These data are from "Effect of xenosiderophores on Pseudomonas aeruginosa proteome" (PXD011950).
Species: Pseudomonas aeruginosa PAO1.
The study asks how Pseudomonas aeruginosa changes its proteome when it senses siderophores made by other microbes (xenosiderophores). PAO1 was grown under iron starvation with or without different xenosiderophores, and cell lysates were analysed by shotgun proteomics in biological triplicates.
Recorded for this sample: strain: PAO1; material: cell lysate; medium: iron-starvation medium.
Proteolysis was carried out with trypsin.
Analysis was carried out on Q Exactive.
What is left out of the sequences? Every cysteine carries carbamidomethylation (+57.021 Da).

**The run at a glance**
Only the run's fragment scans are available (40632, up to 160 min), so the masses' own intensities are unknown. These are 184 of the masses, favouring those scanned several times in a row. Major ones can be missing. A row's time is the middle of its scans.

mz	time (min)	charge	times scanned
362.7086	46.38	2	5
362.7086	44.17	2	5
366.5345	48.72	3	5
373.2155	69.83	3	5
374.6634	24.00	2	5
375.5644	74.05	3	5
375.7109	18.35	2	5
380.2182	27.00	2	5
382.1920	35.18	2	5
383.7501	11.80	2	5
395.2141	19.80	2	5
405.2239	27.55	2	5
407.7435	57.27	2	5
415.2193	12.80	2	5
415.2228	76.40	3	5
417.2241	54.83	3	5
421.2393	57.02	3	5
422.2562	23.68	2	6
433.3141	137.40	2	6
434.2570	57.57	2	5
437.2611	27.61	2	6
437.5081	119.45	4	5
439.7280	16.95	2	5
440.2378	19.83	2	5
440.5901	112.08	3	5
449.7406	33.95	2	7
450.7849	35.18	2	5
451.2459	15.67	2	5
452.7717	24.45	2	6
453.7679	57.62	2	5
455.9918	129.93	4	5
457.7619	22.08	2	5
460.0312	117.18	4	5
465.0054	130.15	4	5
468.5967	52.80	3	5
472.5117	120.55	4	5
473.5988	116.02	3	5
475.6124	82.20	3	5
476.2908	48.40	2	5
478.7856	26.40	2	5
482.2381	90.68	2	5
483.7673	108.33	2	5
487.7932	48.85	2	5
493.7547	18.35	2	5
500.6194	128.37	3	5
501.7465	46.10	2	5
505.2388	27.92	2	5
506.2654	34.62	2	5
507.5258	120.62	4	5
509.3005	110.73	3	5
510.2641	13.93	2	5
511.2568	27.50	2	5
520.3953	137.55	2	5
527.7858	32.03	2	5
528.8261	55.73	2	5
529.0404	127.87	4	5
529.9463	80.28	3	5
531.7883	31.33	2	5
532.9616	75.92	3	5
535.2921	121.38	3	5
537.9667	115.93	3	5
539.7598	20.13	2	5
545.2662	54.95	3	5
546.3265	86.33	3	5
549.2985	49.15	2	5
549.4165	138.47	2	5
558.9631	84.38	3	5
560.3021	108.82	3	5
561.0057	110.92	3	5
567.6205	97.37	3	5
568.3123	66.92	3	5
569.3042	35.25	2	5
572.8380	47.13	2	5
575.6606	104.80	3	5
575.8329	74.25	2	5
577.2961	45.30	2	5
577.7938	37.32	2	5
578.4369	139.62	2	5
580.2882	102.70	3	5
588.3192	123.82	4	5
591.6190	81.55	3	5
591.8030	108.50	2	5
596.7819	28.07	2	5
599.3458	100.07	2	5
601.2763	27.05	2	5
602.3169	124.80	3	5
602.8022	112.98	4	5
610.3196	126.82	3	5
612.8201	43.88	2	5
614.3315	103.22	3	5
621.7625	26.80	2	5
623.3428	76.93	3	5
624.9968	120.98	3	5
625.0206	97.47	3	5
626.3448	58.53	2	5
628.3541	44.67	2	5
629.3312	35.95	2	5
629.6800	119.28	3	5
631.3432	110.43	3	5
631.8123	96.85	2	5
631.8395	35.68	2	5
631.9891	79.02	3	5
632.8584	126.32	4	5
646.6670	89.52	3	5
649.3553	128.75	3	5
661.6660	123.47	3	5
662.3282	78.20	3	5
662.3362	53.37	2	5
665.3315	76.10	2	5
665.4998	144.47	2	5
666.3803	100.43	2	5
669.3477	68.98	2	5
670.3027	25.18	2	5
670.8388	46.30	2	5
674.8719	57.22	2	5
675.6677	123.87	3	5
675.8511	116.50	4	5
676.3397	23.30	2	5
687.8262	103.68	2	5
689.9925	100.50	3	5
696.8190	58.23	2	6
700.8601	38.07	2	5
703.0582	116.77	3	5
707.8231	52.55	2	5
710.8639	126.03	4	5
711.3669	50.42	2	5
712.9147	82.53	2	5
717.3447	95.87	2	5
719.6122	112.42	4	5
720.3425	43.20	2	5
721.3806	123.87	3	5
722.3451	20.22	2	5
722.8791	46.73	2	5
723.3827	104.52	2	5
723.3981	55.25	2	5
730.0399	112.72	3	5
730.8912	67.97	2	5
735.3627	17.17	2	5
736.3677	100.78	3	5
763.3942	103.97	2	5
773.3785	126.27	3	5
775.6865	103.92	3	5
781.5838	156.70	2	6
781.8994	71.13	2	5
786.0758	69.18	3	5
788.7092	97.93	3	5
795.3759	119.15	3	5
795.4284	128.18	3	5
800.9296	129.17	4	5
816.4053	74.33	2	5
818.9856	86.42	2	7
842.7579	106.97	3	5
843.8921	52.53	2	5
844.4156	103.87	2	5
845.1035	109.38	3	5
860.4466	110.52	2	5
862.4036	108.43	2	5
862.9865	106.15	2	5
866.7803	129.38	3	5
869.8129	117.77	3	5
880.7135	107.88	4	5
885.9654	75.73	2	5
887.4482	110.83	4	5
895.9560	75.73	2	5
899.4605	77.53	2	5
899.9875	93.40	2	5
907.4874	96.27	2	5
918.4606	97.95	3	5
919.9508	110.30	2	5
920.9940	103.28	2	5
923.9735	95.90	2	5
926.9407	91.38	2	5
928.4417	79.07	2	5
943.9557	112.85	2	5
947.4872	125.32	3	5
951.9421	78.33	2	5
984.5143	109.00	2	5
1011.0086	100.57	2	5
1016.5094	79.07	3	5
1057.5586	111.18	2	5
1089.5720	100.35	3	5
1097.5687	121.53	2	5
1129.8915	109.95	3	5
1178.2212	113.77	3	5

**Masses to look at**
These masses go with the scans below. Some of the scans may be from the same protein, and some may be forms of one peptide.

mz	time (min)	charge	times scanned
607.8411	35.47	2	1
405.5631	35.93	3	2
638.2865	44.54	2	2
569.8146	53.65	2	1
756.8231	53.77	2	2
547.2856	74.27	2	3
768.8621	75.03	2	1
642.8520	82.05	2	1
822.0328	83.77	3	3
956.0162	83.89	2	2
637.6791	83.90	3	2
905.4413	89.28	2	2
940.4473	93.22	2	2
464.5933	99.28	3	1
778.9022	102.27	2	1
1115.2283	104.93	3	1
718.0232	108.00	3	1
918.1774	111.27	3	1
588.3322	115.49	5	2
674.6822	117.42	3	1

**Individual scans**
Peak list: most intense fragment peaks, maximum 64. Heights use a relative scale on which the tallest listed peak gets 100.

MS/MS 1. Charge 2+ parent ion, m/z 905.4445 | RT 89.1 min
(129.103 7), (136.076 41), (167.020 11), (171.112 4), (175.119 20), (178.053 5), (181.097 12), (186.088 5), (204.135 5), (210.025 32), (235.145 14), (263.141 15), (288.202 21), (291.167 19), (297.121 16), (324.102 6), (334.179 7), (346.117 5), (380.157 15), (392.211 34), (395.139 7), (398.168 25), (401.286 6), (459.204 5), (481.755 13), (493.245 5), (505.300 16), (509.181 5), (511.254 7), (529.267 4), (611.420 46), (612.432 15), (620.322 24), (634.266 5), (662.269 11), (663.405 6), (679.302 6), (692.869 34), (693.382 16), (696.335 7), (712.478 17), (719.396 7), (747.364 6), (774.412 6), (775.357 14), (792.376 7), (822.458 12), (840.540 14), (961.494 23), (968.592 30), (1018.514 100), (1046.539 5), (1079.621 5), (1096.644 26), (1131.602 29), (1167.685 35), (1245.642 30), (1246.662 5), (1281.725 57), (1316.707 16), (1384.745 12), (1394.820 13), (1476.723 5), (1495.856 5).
Annotation: y1-H2O at 129.103, immonium Y at 136.076, b2 at 171.112, y2 at 204.135, y3 at 291.167, b3 at 334.179, internal CAN at 346.117, y4 at 392.211, internal YCA at 395.139, internal CANL at 459.204, y5 at 505.300, internal YCAN at 509.181, y6 at 620.322, b6-NH3 at 662.269, y7 at 719.396, b7-NH3 at 775.357, b7 at 792.376, y10 at 961.494, y11 at 1018.514, y12 at 1131.602, y13 at 1245.642, y15 at 1476.723
Call: GIYCANLGGGQVDITSGK - 99%
Source protein: Metalloprotease TldD (PA4474, Q9HVU7)
Probable second peptide in the scan: EGQTLNAQQQTPLILR, 2+, precursor 905.49. Ions: y1 at 175.119, y2 at 288.202, y3 at 401.286, y6 at 712.478, y8 at 968.592, y9 at 1096.644, y10 at 1167.685, y11 at 1281.725, y12 at 1394.820, y13 at 1495.856

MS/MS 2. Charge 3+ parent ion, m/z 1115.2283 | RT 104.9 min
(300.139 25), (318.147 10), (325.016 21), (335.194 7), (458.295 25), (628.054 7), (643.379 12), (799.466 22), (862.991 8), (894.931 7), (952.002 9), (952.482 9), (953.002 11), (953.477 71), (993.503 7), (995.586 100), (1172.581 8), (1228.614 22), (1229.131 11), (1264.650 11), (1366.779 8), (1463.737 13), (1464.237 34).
Annotation: b3-H2O at 300.139, b3 at 318.147, y4 at 458.295, y6 at 643.379, y8 at 799.466, y10 at 995.586, y25^2 at 1228.614, y14 at 1366.779, y30^2 at 1463.737, y30^2 iso1 at 1464.237
Call: VSMVGNDLALDSGVGTCGKDGQSVPVGVGQPTLK selected as M+1 - 55%
Source protein: Metalloprotease TldD (PA4474, Q9HVU7), if the peptide is right

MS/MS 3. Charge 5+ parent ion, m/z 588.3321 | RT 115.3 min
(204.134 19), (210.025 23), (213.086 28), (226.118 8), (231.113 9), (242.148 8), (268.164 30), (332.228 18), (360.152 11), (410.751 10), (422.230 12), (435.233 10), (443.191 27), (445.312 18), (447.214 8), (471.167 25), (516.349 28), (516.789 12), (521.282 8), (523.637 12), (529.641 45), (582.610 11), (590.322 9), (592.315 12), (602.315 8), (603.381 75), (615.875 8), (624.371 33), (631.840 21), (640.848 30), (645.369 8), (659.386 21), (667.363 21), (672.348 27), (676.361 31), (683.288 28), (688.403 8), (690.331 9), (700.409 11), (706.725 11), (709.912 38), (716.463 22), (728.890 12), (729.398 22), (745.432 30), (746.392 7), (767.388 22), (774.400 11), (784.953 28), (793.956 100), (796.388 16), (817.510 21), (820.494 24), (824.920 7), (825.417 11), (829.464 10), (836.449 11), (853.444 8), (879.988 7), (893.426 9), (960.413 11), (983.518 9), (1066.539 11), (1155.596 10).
Annotation: y2 at 204.134, internal PD at 213.086, b3 at 268.164, y3 at 332.228, internal PDF at 360.152, b8^2 at 410.751, y4 at 445.312, y5 at 516.349, b10^2 at 516.789, y16^3 at 529.641, b11^2 at 590.322, y6 at 603.381, y12^2 at 615.875, b6 at 624.371, b12-H2O^2 at 631.840, b12^2 at 640.848, y13^2 at 659.386, b13-H2O^2 at 667.363, b13^2 at 676.361, y21^3 at 706.725, y14^2 at 709.912, y7 at 716.463, y15^2 at 745.432, y16-H2O^2 at 784.953, y16^2 at 793.956, y8 at 817.510, b8 at 820.494
Call: PVAIDKPVPDFTAPATSGKEVTLSALKGK - 99%
Source protein: thioredoxin-dependent peroxiredoxin (bcp, Q9I4W5)

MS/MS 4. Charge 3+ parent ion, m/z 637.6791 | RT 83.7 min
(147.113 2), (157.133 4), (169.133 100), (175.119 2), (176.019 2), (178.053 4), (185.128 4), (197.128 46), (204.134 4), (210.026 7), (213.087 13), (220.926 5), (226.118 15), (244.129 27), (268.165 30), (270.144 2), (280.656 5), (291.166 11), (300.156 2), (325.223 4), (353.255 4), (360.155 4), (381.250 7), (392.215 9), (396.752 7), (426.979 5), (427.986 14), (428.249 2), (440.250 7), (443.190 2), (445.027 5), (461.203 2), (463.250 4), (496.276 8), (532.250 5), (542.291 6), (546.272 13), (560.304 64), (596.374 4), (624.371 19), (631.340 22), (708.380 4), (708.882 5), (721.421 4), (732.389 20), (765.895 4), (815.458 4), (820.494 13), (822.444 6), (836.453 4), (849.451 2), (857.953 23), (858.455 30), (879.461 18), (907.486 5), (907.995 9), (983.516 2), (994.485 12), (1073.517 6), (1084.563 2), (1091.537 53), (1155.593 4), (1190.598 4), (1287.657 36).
Compared with scan 3, this peptide measures about 1026.61 Da lighter. Recurring here: scan 3's b3, b6, b8 and y2. Moved by the same mass, divided by the ion's charge: that scan's y16^2 to 280.656 (y6^2 here).
Annotation: y1 at 147.113, internal AI-CO at 157.133, a2 at 169.133, internal AI at 185.128, b2 at 197.128, y2 at 204.134, internal PD at 213.087, internal DK at 244.129, b3 at 268.165, internal TAP at 270.144, y6^2 at 280.656, y3 at 291.166, internal AID at 300.156, internal KPV at 325.223, a4 at 353.255, internal PDF at 360.155, b4 at 381.250, y4 at 392.215, internal AIDK at 428.249, internal DKPV at 440.250, internal PDFT at 461.203, y5 at 463.250, b5 at 496.276, y6-H2O at 542.291, y11^2 at 546.272, y6 at 560.304, a6 at 596.374, b6 at 624.371, y7 at 631.340, y14^2 at 708.380, y14^2 iso1 at 708.882, b7 at 721.421, y8 at 732.389, y15^2 at 765.895, b8 at 820.494, y17^2 at 857.953, y17^2 iso1 at 858.455, y9 at 879.461, y18^2 at 907.486, y18^2 iso1 at 907.995, y10 at 994.485, y11-H2O at 1073.517, y11 at 1091.537, y12 at 1190.598, y13 at 1287.657
Call: PVAIDKPVPDFTAPATSGK - 99%
Source protein: thioredoxin-dependent peroxiredoxin (bcp, Q9I4W5)

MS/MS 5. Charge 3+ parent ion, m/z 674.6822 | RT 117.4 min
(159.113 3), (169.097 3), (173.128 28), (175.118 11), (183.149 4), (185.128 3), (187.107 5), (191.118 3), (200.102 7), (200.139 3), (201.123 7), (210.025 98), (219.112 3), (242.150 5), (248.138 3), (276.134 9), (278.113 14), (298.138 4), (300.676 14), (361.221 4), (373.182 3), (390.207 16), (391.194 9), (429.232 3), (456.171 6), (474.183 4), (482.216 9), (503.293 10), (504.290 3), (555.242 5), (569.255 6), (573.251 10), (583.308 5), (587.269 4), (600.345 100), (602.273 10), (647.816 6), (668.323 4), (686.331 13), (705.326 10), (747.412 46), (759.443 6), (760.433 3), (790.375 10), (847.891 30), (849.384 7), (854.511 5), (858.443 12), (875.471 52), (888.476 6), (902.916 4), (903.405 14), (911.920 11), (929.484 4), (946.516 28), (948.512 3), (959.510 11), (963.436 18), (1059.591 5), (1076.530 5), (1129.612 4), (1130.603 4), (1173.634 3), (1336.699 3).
Annotation: a2 at 159.113, b2-H2O at 169.097, internal IS-CO at 173.128, y1 at 175.118, internal AI at 185.128, b2 at 187.107, internal AQ at 200.102, internal IS at 201.123, internal GAI at 242.150, internal QF-CO at 248.138, internal QF at 276.134, internal YN at 278.113, b3-H2O at 298.138, y5^2 at 300.676, y3-NH3 at 373.182, y3 at 390.207, internal IYN at 391.194, y7-H2O^2 at 429.232, y4 at 503.293, b6-H2O at 555.242, b6 at 573.251, y5 at 600.345, b7-H2O at 668.323, b7 at 686.331, y6 at 747.412, y7-NH3 at 858.443, y7 at 875.471, y8-NH3 at 929.484, y8 at 946.516, b9 at 963.436, y9 at 1059.591, b10 at 1076.530, y10 at 1173.634, y11 at 1336.699
Call: VSEEGAIYNLAQFPISQR - 99%
Source protein: DUF4426 domain-containing protein (PA0388, Q9I6A7)

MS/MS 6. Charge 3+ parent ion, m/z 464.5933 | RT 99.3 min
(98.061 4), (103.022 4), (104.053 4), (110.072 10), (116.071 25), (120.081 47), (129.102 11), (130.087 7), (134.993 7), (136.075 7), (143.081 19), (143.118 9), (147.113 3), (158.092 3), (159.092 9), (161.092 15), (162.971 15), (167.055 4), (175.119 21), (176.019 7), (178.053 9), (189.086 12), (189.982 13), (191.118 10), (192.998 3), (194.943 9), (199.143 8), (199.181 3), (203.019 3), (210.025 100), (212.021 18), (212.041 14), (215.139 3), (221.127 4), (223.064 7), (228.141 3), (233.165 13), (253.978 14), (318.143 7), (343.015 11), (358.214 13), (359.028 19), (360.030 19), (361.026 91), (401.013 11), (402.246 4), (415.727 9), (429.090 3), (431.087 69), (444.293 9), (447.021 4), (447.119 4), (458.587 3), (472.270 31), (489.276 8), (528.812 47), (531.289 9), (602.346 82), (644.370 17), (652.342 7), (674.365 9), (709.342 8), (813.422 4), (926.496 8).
Annotation: immonium F at 120.081, y1-NH3 at 158.092, a2 at 161.092, y1 at 175.119, b2 at 189.086, b3-H2O at 318.143, y6^2 at 358.214, y7^2 at 415.727, y4 at 444.293, p-H2O^3 at 458.587, y8^2 at 472.270, y9^2 at 528.812, y10^2 at 602.346, y7-NH3 at 813.422
Call: STFLIDRDGVLR - 99%
Source protein: thioredoxin-dependent peroxiredoxin (bcp, Q9I4W5)

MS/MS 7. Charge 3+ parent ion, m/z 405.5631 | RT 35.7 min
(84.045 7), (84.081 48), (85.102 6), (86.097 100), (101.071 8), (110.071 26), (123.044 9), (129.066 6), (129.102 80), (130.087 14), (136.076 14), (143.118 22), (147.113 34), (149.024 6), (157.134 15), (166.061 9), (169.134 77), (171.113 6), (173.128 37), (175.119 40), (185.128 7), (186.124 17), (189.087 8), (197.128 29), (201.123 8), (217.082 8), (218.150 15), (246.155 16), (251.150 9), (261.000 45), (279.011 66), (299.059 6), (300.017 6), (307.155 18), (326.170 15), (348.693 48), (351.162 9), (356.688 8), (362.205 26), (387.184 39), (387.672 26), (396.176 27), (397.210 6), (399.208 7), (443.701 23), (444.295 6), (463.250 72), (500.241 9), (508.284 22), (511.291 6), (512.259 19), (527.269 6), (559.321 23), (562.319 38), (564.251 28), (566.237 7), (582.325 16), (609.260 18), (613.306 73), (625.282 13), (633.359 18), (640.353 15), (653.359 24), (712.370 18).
Annotation: immonium E-H2O at 84.045, immonium K-NH3 at 84.081, y1-H2O at 129.102, y1-NH3 at 130.087, y1 at 147.113, b2 at 186.124, y2-NH3 at 201.123, y2 at 218.150, y4 at 362.205, y5 at 463.250, b5 at 511.291, y6 at 562.319, b6 at 582.325, y7 at 633.359, b7 at 653.359
Call: GKPVEAAVTGSAK - 99%
Source protein: DUF4426 domain-containing protein (PA0388, Q9I6A7)

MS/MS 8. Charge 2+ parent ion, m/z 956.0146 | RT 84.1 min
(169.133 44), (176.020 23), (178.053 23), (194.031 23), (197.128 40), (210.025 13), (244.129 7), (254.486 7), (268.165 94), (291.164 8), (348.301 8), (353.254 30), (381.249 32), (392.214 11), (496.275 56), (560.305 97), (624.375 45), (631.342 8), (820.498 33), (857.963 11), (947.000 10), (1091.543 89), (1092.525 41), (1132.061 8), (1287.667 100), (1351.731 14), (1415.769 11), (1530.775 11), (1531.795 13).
Same neutral mass as scan 4, at another charge and at about the same time. Shared peaks include scan 4's b8, y3, y4, y6, y7, y11, y13 and y17^2.
Annotation: a2 at 169.133, b2 at 197.128, internal DK at 244.129, b3 at 268.165, y3 at 291.164, a4 at 353.254, b4 at 381.249, y4 at 392.214, b5 at 496.275, y6 at 560.305, b6 at 624.375, y7 at 631.342, b8 at 820.498, y17^2 at 857.963, p-H2O^2 at 947.000, y11 at 1091.543, y13 at 1287.667, b13 at 1351.731, y14 at 1415.769, y15 at 1530.775
Call: PVAIDKPVPDFTAPATSGK - 99%
Source protein: thioredoxin-dependent peroxiredoxin (bcp, Q9I4W5)

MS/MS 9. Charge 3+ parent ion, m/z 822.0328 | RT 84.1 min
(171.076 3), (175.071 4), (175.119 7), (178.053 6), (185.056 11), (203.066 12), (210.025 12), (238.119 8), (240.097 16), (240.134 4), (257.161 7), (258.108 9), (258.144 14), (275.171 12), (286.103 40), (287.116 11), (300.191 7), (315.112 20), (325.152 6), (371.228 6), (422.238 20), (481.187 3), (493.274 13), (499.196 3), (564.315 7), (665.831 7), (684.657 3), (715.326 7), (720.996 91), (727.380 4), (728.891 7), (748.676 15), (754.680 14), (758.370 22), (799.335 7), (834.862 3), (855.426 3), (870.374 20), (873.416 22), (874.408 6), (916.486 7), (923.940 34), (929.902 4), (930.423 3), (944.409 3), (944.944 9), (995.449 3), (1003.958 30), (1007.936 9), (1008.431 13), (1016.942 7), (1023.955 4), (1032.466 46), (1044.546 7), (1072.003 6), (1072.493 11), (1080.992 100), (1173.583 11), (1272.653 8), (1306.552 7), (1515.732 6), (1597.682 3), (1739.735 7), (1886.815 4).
Annotation: a2 at 175.071, b2-H2O at 185.056, b2 at 203.066, y2-H2O at 257.161, y2-NH3 at 258.144, y2 at 275.171, b3-H2O at 286.103, internal PGC at 315.112, y3 at 422.238, y4 at 493.274, y5 at 564.315, y11^2 at 665.831, y19^3 at 720.996, y6 at 727.380, y20^3 at 754.680, y13^2 at 758.370, y15^2 at 873.416, y16^2 at 923.940, y17-NH3^2 at 995.449, y17^2 at 1003.958, y18-NH3^2 at 1023.955, y18^2 at 1032.466, y19^2 at 1080.992, y13 at 1515.732
Call: DSTPGCTTEGQGFRDQYAAFQK - 99%
Source protein: thioredoxin-dependent peroxiredoxin (bcp, Q9I4W5)

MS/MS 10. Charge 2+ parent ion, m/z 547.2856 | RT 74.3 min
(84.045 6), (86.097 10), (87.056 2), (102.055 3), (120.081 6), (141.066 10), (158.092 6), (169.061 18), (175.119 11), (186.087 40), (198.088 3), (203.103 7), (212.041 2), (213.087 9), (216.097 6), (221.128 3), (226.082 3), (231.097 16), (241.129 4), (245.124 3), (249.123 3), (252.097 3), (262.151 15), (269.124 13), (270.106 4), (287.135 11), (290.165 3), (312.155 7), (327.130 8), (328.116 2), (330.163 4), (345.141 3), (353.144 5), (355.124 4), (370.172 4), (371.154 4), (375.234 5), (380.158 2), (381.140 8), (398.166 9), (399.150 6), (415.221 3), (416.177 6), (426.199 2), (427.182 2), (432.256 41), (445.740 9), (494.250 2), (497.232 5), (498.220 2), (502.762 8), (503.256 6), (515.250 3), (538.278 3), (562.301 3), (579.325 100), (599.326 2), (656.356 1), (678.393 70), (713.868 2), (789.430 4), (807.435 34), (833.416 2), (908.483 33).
Annotation: immonium E-H2O at 84.045, immonium L/I at 86.097, immonium N at 87.056, immonium E at 102.055, immonium F at 120.081, a2 at 158.092, b2-NH3 at 169.061, y1 at 175.119, b2 at 186.087, internal NT-H2O at 198.088, internal TE-CO at 203.103, internal TE-H2O at 213.087, internal NT at 216.097, internal TE at 231.097, y2-NH3 at 245.124, y2 at 262.151, b3-H2O at 269.124, b3-NH3 at 270.106, b3 at 287.135, y5^2 at 290.165, internal TEV-H2O at 312.155, internal NTE-H2O at 327.130, internal TEV at 330.163, internal NTE at 345.141, y3 at 375.234, b4-H2O at 398.166, b4-NH3 at 399.150, b4 at 416.177, y4 at 432.256, y8-H2O^2 at 445.740, b5-H2O at 497.232, b5-NH3 at 498.220, y9-H2O^2 at 502.762, y9-NH3^2 at 503.256, b5 at 515.250, p-H2O^2 at 538.278, y5-NH3 at 562.301, y5 at 579.325, y6 at 678.393, y7-H2O at 789.430, y7 at 807.435, y8 at 908.483
Call: ANTEVFGISR - 99%
Source protein: thioredoxin-dependent peroxiredoxin (bcp, Q9I4W5)

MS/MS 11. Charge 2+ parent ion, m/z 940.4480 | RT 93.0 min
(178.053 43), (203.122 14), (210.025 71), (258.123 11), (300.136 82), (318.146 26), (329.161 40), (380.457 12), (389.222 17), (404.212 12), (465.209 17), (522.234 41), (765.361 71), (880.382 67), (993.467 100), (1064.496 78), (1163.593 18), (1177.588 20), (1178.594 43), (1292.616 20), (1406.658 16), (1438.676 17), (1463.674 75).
Annotation: b3-H2O at 300.136, b3 at 318.146, y4 at 465.209, y5 at 522.234, y8 at 765.361, y9 at 880.382, y10 at 993.467, y11 at 1064.496, y12 at 1177.588, y13 at 1292.616, y14 at 1406.658, y15 at 1463.674
Call: VSMVGNDLALDSGVGTCGK - 99%
Source protein: Metalloprotease TldD (PA4474, Q9HVU7)

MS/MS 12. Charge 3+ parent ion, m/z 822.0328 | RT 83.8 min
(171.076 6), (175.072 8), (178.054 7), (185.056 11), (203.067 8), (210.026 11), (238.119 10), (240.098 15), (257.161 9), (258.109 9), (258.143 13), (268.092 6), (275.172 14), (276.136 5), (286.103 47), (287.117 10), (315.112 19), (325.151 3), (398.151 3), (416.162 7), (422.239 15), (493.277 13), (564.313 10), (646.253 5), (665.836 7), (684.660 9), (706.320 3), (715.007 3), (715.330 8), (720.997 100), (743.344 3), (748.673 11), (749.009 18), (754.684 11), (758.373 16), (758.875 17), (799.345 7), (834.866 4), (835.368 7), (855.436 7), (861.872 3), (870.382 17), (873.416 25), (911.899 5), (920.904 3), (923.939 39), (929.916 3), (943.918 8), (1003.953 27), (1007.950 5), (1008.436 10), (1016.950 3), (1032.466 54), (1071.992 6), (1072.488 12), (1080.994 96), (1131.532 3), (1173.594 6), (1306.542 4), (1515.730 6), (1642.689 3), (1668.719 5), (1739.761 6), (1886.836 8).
The same precursor as scan 9 and at about the same time. Shared peaks include scan 9's y13^2, y15^2, y16^2, y17^2, y18^2, y19^2, y19^3 and y20^3.
Annotation: a2 at 175.072, b2-H2O at 185.056, b2 at 203.067, y2-H2O at 257.161, y2-NH3 at 258.143, y2 at 275.172, internal FQ at 276.136, b3-H2O at 286.103, internal PGC at 315.112, internal TPGC at 416.162, y3 at 422.239, y4 at 493.277, y5 at 564.313, internal PGCTTE at 646.253, y11^2 at 665.836, y19^3 at 720.997, y20^3 at 754.684, y13^2 at 758.373, y13^2 iso1 at 758.875, y7 at 855.436, y15^2 at 873.416, y16^2 at 923.939, y17^2 at 1003.953, y18^2 at 1032.466, y19-H2O^2 at 1071.992, y19-NH3^2 at 1072.488, y19^2 at 1080.994, y13 at 1515.730
Call: DSTPGCTTEGQGFRDQYAAFQK - 99%
Source protein: thioredoxin-dependent peroxiredoxin (bcp, Q9I4W5)

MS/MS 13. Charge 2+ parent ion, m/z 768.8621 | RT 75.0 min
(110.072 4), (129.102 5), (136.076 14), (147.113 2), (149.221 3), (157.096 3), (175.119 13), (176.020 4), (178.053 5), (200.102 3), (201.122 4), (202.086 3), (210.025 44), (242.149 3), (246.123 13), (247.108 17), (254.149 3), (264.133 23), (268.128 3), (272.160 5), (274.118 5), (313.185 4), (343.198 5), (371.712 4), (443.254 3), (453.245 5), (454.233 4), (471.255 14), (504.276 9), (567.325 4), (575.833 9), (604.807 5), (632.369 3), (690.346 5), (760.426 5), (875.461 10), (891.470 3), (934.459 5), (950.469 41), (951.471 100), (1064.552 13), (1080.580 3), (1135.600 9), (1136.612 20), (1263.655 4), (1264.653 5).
Annotation: -
Call: no peptide assigned

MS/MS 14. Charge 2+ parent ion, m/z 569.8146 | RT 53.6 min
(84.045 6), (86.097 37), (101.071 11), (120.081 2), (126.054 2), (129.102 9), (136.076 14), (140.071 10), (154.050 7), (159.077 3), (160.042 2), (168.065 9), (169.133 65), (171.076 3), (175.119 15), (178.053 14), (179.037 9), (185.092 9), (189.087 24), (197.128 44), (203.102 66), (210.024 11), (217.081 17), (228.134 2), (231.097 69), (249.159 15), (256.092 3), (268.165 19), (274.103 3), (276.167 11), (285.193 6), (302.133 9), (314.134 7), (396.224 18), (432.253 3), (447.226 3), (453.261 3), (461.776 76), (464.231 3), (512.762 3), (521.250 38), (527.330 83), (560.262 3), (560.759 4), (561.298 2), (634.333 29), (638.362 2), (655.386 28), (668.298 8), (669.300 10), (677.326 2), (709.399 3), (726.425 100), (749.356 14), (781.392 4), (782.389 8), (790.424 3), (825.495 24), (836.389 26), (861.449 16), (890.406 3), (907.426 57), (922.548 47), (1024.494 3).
Annotation: immonium E-H2O at 84.045, immonium L/I at 86.097, immonium Q at 101.071, internal PV-CO at 169.133, y1 at 175.119, a2 at 189.087, internal PV at 197.128, b2 at 217.081, internal PVA at 268.165, b3 at 314.134, internal PVAQ at 396.224, y9-NH3^2 at 453.261, y9^2 at 461.776, y5 at 527.330, p-NH3^2 at 561.298, y6-NH3 at 638.362, y6 at 655.386, y7-NH3 at 709.399, y7 at 726.425, y8 at 825.495, y9 at 922.548
Call: SEPVAQPLAAR - 99%
Source protein: Replication-associated recombination protein A (PA2613, Q9I0M5)
Probable second peptide in the scan: TEASDLGGTMR, 2+, precursor 569.26. Ions: b2 at 231.097, b3 at 302.133, y4 at 464.231, y5 at 521.250, y6 at 634.333, y7 at 749.356, y8 at 836.389, y9 at 907.426

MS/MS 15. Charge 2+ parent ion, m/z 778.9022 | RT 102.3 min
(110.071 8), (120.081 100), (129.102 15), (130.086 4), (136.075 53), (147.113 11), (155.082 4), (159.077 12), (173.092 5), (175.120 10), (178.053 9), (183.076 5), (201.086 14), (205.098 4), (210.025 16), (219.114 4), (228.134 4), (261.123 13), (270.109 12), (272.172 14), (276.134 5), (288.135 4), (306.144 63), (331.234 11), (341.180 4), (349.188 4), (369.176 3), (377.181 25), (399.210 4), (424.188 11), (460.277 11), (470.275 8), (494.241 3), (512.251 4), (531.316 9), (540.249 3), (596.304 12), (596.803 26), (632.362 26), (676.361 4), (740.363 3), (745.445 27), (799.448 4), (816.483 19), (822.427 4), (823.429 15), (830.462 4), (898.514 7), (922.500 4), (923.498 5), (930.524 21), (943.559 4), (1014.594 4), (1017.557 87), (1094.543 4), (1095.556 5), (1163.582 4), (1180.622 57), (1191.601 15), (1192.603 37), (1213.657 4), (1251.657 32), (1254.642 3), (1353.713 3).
Annotation: immonium F at 120.081, y1-H2O at 129.102, y1-NH3 at 130.086, immonium Y at 136.075, y1 at 147.113, internal TA-H2O at 155.082, b2 at 159.077, internal TA at 173.092, internal AE-H2O at 183.076, internal AE at 201.086, internal GF at 205.098, internal FA at 219.114, internal GFA at 276.134, b3-H2O at 288.135, b3 at 306.144, y3 at 331.234, a4 at 349.188, b4 at 377.181, y4 at 460.277, a5 at 512.251, y5 at 531.316, b5 at 540.249, y6 at 632.362, y7 at 745.445, y8-NH3 at 799.448, y8 at 816.483, y9 at 930.524, y10 at 1017.557, y11 at 1180.622, y12 at 1251.657
Call: TGFAYSNAITAEALK - 99%
Source protein: Metalloprotease TldD (PA4474, Q9HVU7)

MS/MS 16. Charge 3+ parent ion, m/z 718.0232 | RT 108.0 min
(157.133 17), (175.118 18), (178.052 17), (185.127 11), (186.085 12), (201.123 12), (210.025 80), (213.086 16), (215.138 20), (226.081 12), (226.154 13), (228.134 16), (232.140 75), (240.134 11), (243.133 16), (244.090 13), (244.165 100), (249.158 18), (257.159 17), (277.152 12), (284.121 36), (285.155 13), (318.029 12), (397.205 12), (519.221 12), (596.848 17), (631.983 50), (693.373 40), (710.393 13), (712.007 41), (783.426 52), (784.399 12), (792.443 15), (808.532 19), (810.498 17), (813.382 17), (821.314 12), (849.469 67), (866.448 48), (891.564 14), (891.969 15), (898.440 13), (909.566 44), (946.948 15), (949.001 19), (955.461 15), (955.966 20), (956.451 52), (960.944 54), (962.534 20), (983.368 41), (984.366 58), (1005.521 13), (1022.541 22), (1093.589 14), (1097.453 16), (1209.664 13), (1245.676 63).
Annotation: -
Call: unidentified

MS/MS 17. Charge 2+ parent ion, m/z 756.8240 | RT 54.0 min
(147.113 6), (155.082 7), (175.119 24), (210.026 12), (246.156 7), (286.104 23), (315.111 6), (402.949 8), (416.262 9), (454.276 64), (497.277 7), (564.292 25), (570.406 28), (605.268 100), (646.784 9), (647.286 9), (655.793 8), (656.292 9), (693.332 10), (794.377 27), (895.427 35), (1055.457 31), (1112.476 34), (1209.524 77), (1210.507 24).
Annotation: internal PG at 155.082, y1 at 175.119, b3-H2O at 286.104, internal PGC at 315.111, y5 at 564.292, y11^2 at 605.268, y12-H2O^2 at 646.784, y12-NH3^2 at 647.286, y12^2 at 655.793, y12^2 iso1 at 656.292, y6 at 693.332, y7 at 794.377, y8 at 895.427, y9 at 1055.457, y10 at 1112.476, y11 at 1209.524
Call: DSTPGCTTEGQGFR - 99%
Source protein: thioredoxin-dependent peroxiredoxin (bcp, Q9I4W5)

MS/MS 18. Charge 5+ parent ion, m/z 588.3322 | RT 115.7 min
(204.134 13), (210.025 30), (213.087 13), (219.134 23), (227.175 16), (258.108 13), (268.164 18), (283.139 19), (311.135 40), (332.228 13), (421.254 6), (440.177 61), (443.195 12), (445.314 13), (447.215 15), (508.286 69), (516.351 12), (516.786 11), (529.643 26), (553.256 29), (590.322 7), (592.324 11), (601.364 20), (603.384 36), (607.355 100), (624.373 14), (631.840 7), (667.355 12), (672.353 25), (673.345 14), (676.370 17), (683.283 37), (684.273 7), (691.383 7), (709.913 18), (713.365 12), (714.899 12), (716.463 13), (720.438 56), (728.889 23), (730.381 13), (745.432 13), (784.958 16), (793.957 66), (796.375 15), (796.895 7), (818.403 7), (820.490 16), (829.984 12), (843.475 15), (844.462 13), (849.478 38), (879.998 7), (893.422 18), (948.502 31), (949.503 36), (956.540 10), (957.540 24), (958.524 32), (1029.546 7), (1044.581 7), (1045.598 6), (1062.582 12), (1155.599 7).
Same precursor as scan 3 and at about the same time. Recurring here: that scan's y4, y5, y6, y7, y14^2, y15^2, y16^2 and y16^3.
Annotation: y2 at 204.134, b3 at 268.164, y3 at 332.228, y4 at 445.314, y5 at 516.351, b10^2 at 516.786, y16^3 at 529.643, b11^2 at 590.322, y6 at 603.384, b6-NH3 at 607.355, b6 at 624.373, b12-H2O^2 at 631.840, b13-H2O^2 at 667.355, b13^2 at 676.370, y14^2 at 709.913, y7 at 716.463, y15^2 at 745.432, y16-H2O^2 at 784.958, y16^2 at 793.957, b8 at 820.490, y18^2 at 879.998
Call: PVAIDKPVPDFTAPATSGKEVTLSALKGK - 99%
Source protein: thioredoxin-dependent peroxiredoxin (bcp, Q9I4W5)

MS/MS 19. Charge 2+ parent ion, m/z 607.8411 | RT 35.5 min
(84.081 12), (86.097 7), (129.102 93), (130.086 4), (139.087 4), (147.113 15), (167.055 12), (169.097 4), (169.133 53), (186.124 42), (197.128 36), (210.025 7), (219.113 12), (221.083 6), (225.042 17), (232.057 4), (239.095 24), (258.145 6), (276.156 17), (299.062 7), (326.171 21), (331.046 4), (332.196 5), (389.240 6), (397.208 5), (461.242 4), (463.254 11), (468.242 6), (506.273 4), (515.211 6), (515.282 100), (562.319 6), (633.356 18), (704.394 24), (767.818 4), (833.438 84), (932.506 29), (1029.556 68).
Same neutral mass as scan 7, in a different charge state and at about the same time. The peaks in common include scan 7's b2, y1, y5, y6 and y7.
Annotation: immonium K-NH3 at 84.081, y1-H2O at 129.102, y1-NH3 at 130.086, y1 at 147.113, b2-NH3 at 169.097, internal PV-CO at 169.133, b2 at 186.124, internal PV at 197.128, internal VTG at 258.145, internal PVE at 326.171, internal PVEA at 397.208, y5 at 463.254, internal PVEAA at 468.242, y11-H2O^2 at 506.273, y11^2 at 515.282, y6 at 562.319, y7 at 633.356, y8 at 704.394, y9 at 833.438, y10 at 932.506, y11 at 1029.556
Call: GKPVEAAVTGSAK - 99%
Source protein: DUF4426 domain-containing protein (PA0388, Q9I6A7)

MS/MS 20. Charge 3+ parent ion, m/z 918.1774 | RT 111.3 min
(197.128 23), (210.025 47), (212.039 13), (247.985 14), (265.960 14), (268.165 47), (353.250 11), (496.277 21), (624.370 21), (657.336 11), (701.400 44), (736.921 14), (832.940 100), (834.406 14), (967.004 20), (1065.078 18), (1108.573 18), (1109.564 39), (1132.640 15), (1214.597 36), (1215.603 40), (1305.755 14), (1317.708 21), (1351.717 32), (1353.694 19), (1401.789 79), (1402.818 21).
Relative to scan 3, this peptide measures about 185.11 Da lighter. Shared peaks include that scan's b3 and b6. Shifted by that mass, divided by the ion's charge: that scan's y16^2 to 701.400 (y14^2 here).
Annotation: b2 at 197.128, b3 at 268.165, b5 at 496.277, b6 at 624.370, y14^2 at 701.400, y15^2 at 736.921, y19^2 at 967.004, y21^2 at 1065.078, b13 at 1351.717, y14 at 1401.789
Call: PVAIDKPVPDFTAPATSGKEVTLSALK - 90%
Source protein: thioredoxin-dependent peroxiredoxin (bcp, Q9I4W5)

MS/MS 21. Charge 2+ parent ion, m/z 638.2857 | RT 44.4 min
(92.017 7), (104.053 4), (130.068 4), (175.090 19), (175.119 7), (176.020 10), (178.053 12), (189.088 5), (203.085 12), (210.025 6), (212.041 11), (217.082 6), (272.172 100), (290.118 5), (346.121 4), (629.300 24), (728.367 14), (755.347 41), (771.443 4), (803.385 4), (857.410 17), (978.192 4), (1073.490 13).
Annotation: immonium M at 104.053, a2 at 175.090, y1 at 175.119, internal SE-CO at 189.088, b2 at 203.085, internal SE at 217.082, y2 at 272.172, b3 at 290.118, y6 at 629.300, y7 at 728.367, y8 at 857.410, y10 at 1073.490
Call: MASEEVGNADPR - 99%
Source protein: Replication-associated recombination protein A (PA2613, Q9I0M5)

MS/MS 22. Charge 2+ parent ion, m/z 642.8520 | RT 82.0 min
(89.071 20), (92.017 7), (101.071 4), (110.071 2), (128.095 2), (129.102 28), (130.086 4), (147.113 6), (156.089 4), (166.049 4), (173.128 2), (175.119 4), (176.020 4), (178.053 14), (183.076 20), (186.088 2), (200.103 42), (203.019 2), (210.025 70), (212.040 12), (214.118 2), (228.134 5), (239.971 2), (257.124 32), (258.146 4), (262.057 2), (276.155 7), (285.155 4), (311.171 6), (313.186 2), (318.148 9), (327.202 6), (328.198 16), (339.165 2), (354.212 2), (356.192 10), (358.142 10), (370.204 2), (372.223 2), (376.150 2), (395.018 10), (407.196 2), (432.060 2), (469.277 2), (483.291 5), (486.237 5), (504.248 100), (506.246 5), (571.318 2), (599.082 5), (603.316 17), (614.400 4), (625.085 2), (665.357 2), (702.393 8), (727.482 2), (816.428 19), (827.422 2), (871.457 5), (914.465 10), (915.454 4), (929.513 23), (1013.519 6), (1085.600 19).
Annotation: immonium Q at 101.071, y1-H2O at 129.102, y1-NH3 at 130.086, y1 at 147.113, b2-NH3 at 183.076, internal QG at 186.088, b2 at 200.103, internal NV at 214.118, internal IN at 228.134, b3 at 257.124, y2-H2O at 258.146, y2 at 276.155, internal QGV at 285.155, internal NVV at 313.186, internal VIN at 327.202, a4 at 328.198, b4-NH3 at 339.165, b4 at 356.192, internal PME at 358.142, y3 at 407.196, b5 at 469.277, y4-H2O at 486.237, y4 at 504.248, y5 at 603.316, b7-NH3 at 665.357, y7 at 816.428, y8 at 929.513, y10 at 1085.600
Call: AQGVINVVPMEK - 99%
Source protein: DUF4426 domain-containing protein (PA0388, Q9I6A7)

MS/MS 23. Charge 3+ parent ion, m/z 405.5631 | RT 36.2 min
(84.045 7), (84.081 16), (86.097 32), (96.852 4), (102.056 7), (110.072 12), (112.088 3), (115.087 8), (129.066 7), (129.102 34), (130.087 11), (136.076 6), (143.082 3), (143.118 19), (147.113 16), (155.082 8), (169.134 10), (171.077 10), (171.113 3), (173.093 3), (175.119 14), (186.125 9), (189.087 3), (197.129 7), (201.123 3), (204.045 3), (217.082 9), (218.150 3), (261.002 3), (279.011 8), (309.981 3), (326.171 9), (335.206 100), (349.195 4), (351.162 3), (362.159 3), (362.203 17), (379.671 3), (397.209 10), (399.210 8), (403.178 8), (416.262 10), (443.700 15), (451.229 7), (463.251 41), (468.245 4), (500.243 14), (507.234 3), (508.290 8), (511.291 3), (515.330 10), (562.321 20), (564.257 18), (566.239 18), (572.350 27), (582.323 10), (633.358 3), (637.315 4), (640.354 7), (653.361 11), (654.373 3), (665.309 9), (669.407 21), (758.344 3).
The same precursor as scan 7. Shared peaks include that scan's b6, b7, y1, y2, y4, y5, y6 and y7.
Annotation: immonium E-H2O at 84.045, immonium K-NH3 at 84.081, immonium E at 102.056, y1-H2O at 129.102, y1-NH3 at 130.087, y1 at 147.113, y4-NH3^2 at 173.093, b2 at 186.125, y2-NH3 at 201.123, y2 at 218.150, internal PVE at 326.171, y4 at 362.203, internal PVEA at 397.209, y5 at 463.251, internal PVEAA at 468.245, b5 at 511.291, y6 at 562.321, b6 at 582.323, y7 at 633.358, b7 at 653.361
Call: GKPVEAAVTGSAK - 99%
Source protein: DUF4426 domain-containing protein (PA0388, Q9I6A7)

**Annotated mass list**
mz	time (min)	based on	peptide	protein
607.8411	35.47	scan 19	GKPVEAAVTGSAK	DUF4426 domain-containing protein (Q9I6A7)
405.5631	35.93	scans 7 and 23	GKPVEAAVTGSAK	DUF4426 domain-containing protein (Q9I6A7)
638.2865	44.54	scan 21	MASEEVGNADPR	Replication-associated recombination protein A (Q9I0M5)
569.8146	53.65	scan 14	SEPVAQPLAAR	Replication-associated recombination protein A (Q9I0M5)
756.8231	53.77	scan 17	DSTPGCTTEGQGFR	bcp
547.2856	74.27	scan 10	ANTEVFGISR	bcp
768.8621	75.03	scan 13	not assigned	-
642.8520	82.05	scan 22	AQGVINVVPMEK	DUF4426 domain-containing protein (Q9I6A7)
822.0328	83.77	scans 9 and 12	DSTPGCTTEGQGFRDQYAAFQK	bcp
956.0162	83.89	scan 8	PVAIDKPVPDFTAPATSGK	bcp
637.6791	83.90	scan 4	PVAIDKPVPDFTAPATSGK	bcp
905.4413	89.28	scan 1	GIYCANLGGGQVDITSGK	Metalloprotease TldD (Q9HVU7)
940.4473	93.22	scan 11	VSMVGNDLALDSGVGTCGK	Metalloprotease TldD (Q9HVU7)
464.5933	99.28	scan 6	STFLIDRDGVLR	bcp
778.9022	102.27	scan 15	TGFAYSNAITAEALK	Metalloprotease TldD (Q9HVU7)
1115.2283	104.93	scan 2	VSMVGNDLALDSGVGTCGKDGQSVPVGVGQPTLK selected as M+1 (uncertain)	Metalloprotease TldD (Q9HVU7), if the peptide is right
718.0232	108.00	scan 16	not assigned	-
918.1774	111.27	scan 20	PVAIDKPVPDFTAPATSGKEVTLSALK	bcp
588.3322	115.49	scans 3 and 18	PVAIDKPVPDFTAPATSGKEVTLSALKGK	bcp
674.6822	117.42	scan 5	VSEEGAIYNLAQFPISQR	DUF4426 domain-containing protein (Q9I6A7)

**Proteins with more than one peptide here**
- Scans 1, 11 and 15: 3 peptides of Metalloprotease TldD (PA4474, Q9HVU7). These scans cover residues 78-92, 383-400 and 436-454 of its 480 residues. Scan 2 may belong here too.
- Scans 3, 4, 6, 8, 9, 10, 12, 17, 18 and 20: 7 peptides of thioredoxin-dependent peroxiredoxin (bcp, Q9I4W5). These scans cover residues 2-30, 40-71 and 121-132 of its 157 residues.
- Scans 5, 7, 19, 22 and 23: 3 peptides of DUF4426 domain-containing protein (PA0388, Q9I6A7). These scans cover residues 55-79 and 93-110 of its 139 residues.
- Scans 14 and 21: 2 peptides of Replication-associated recombination protein A (PA2613, Q9I0M5). These scans cover residues 6-16 and 291-302 of its 441 residues.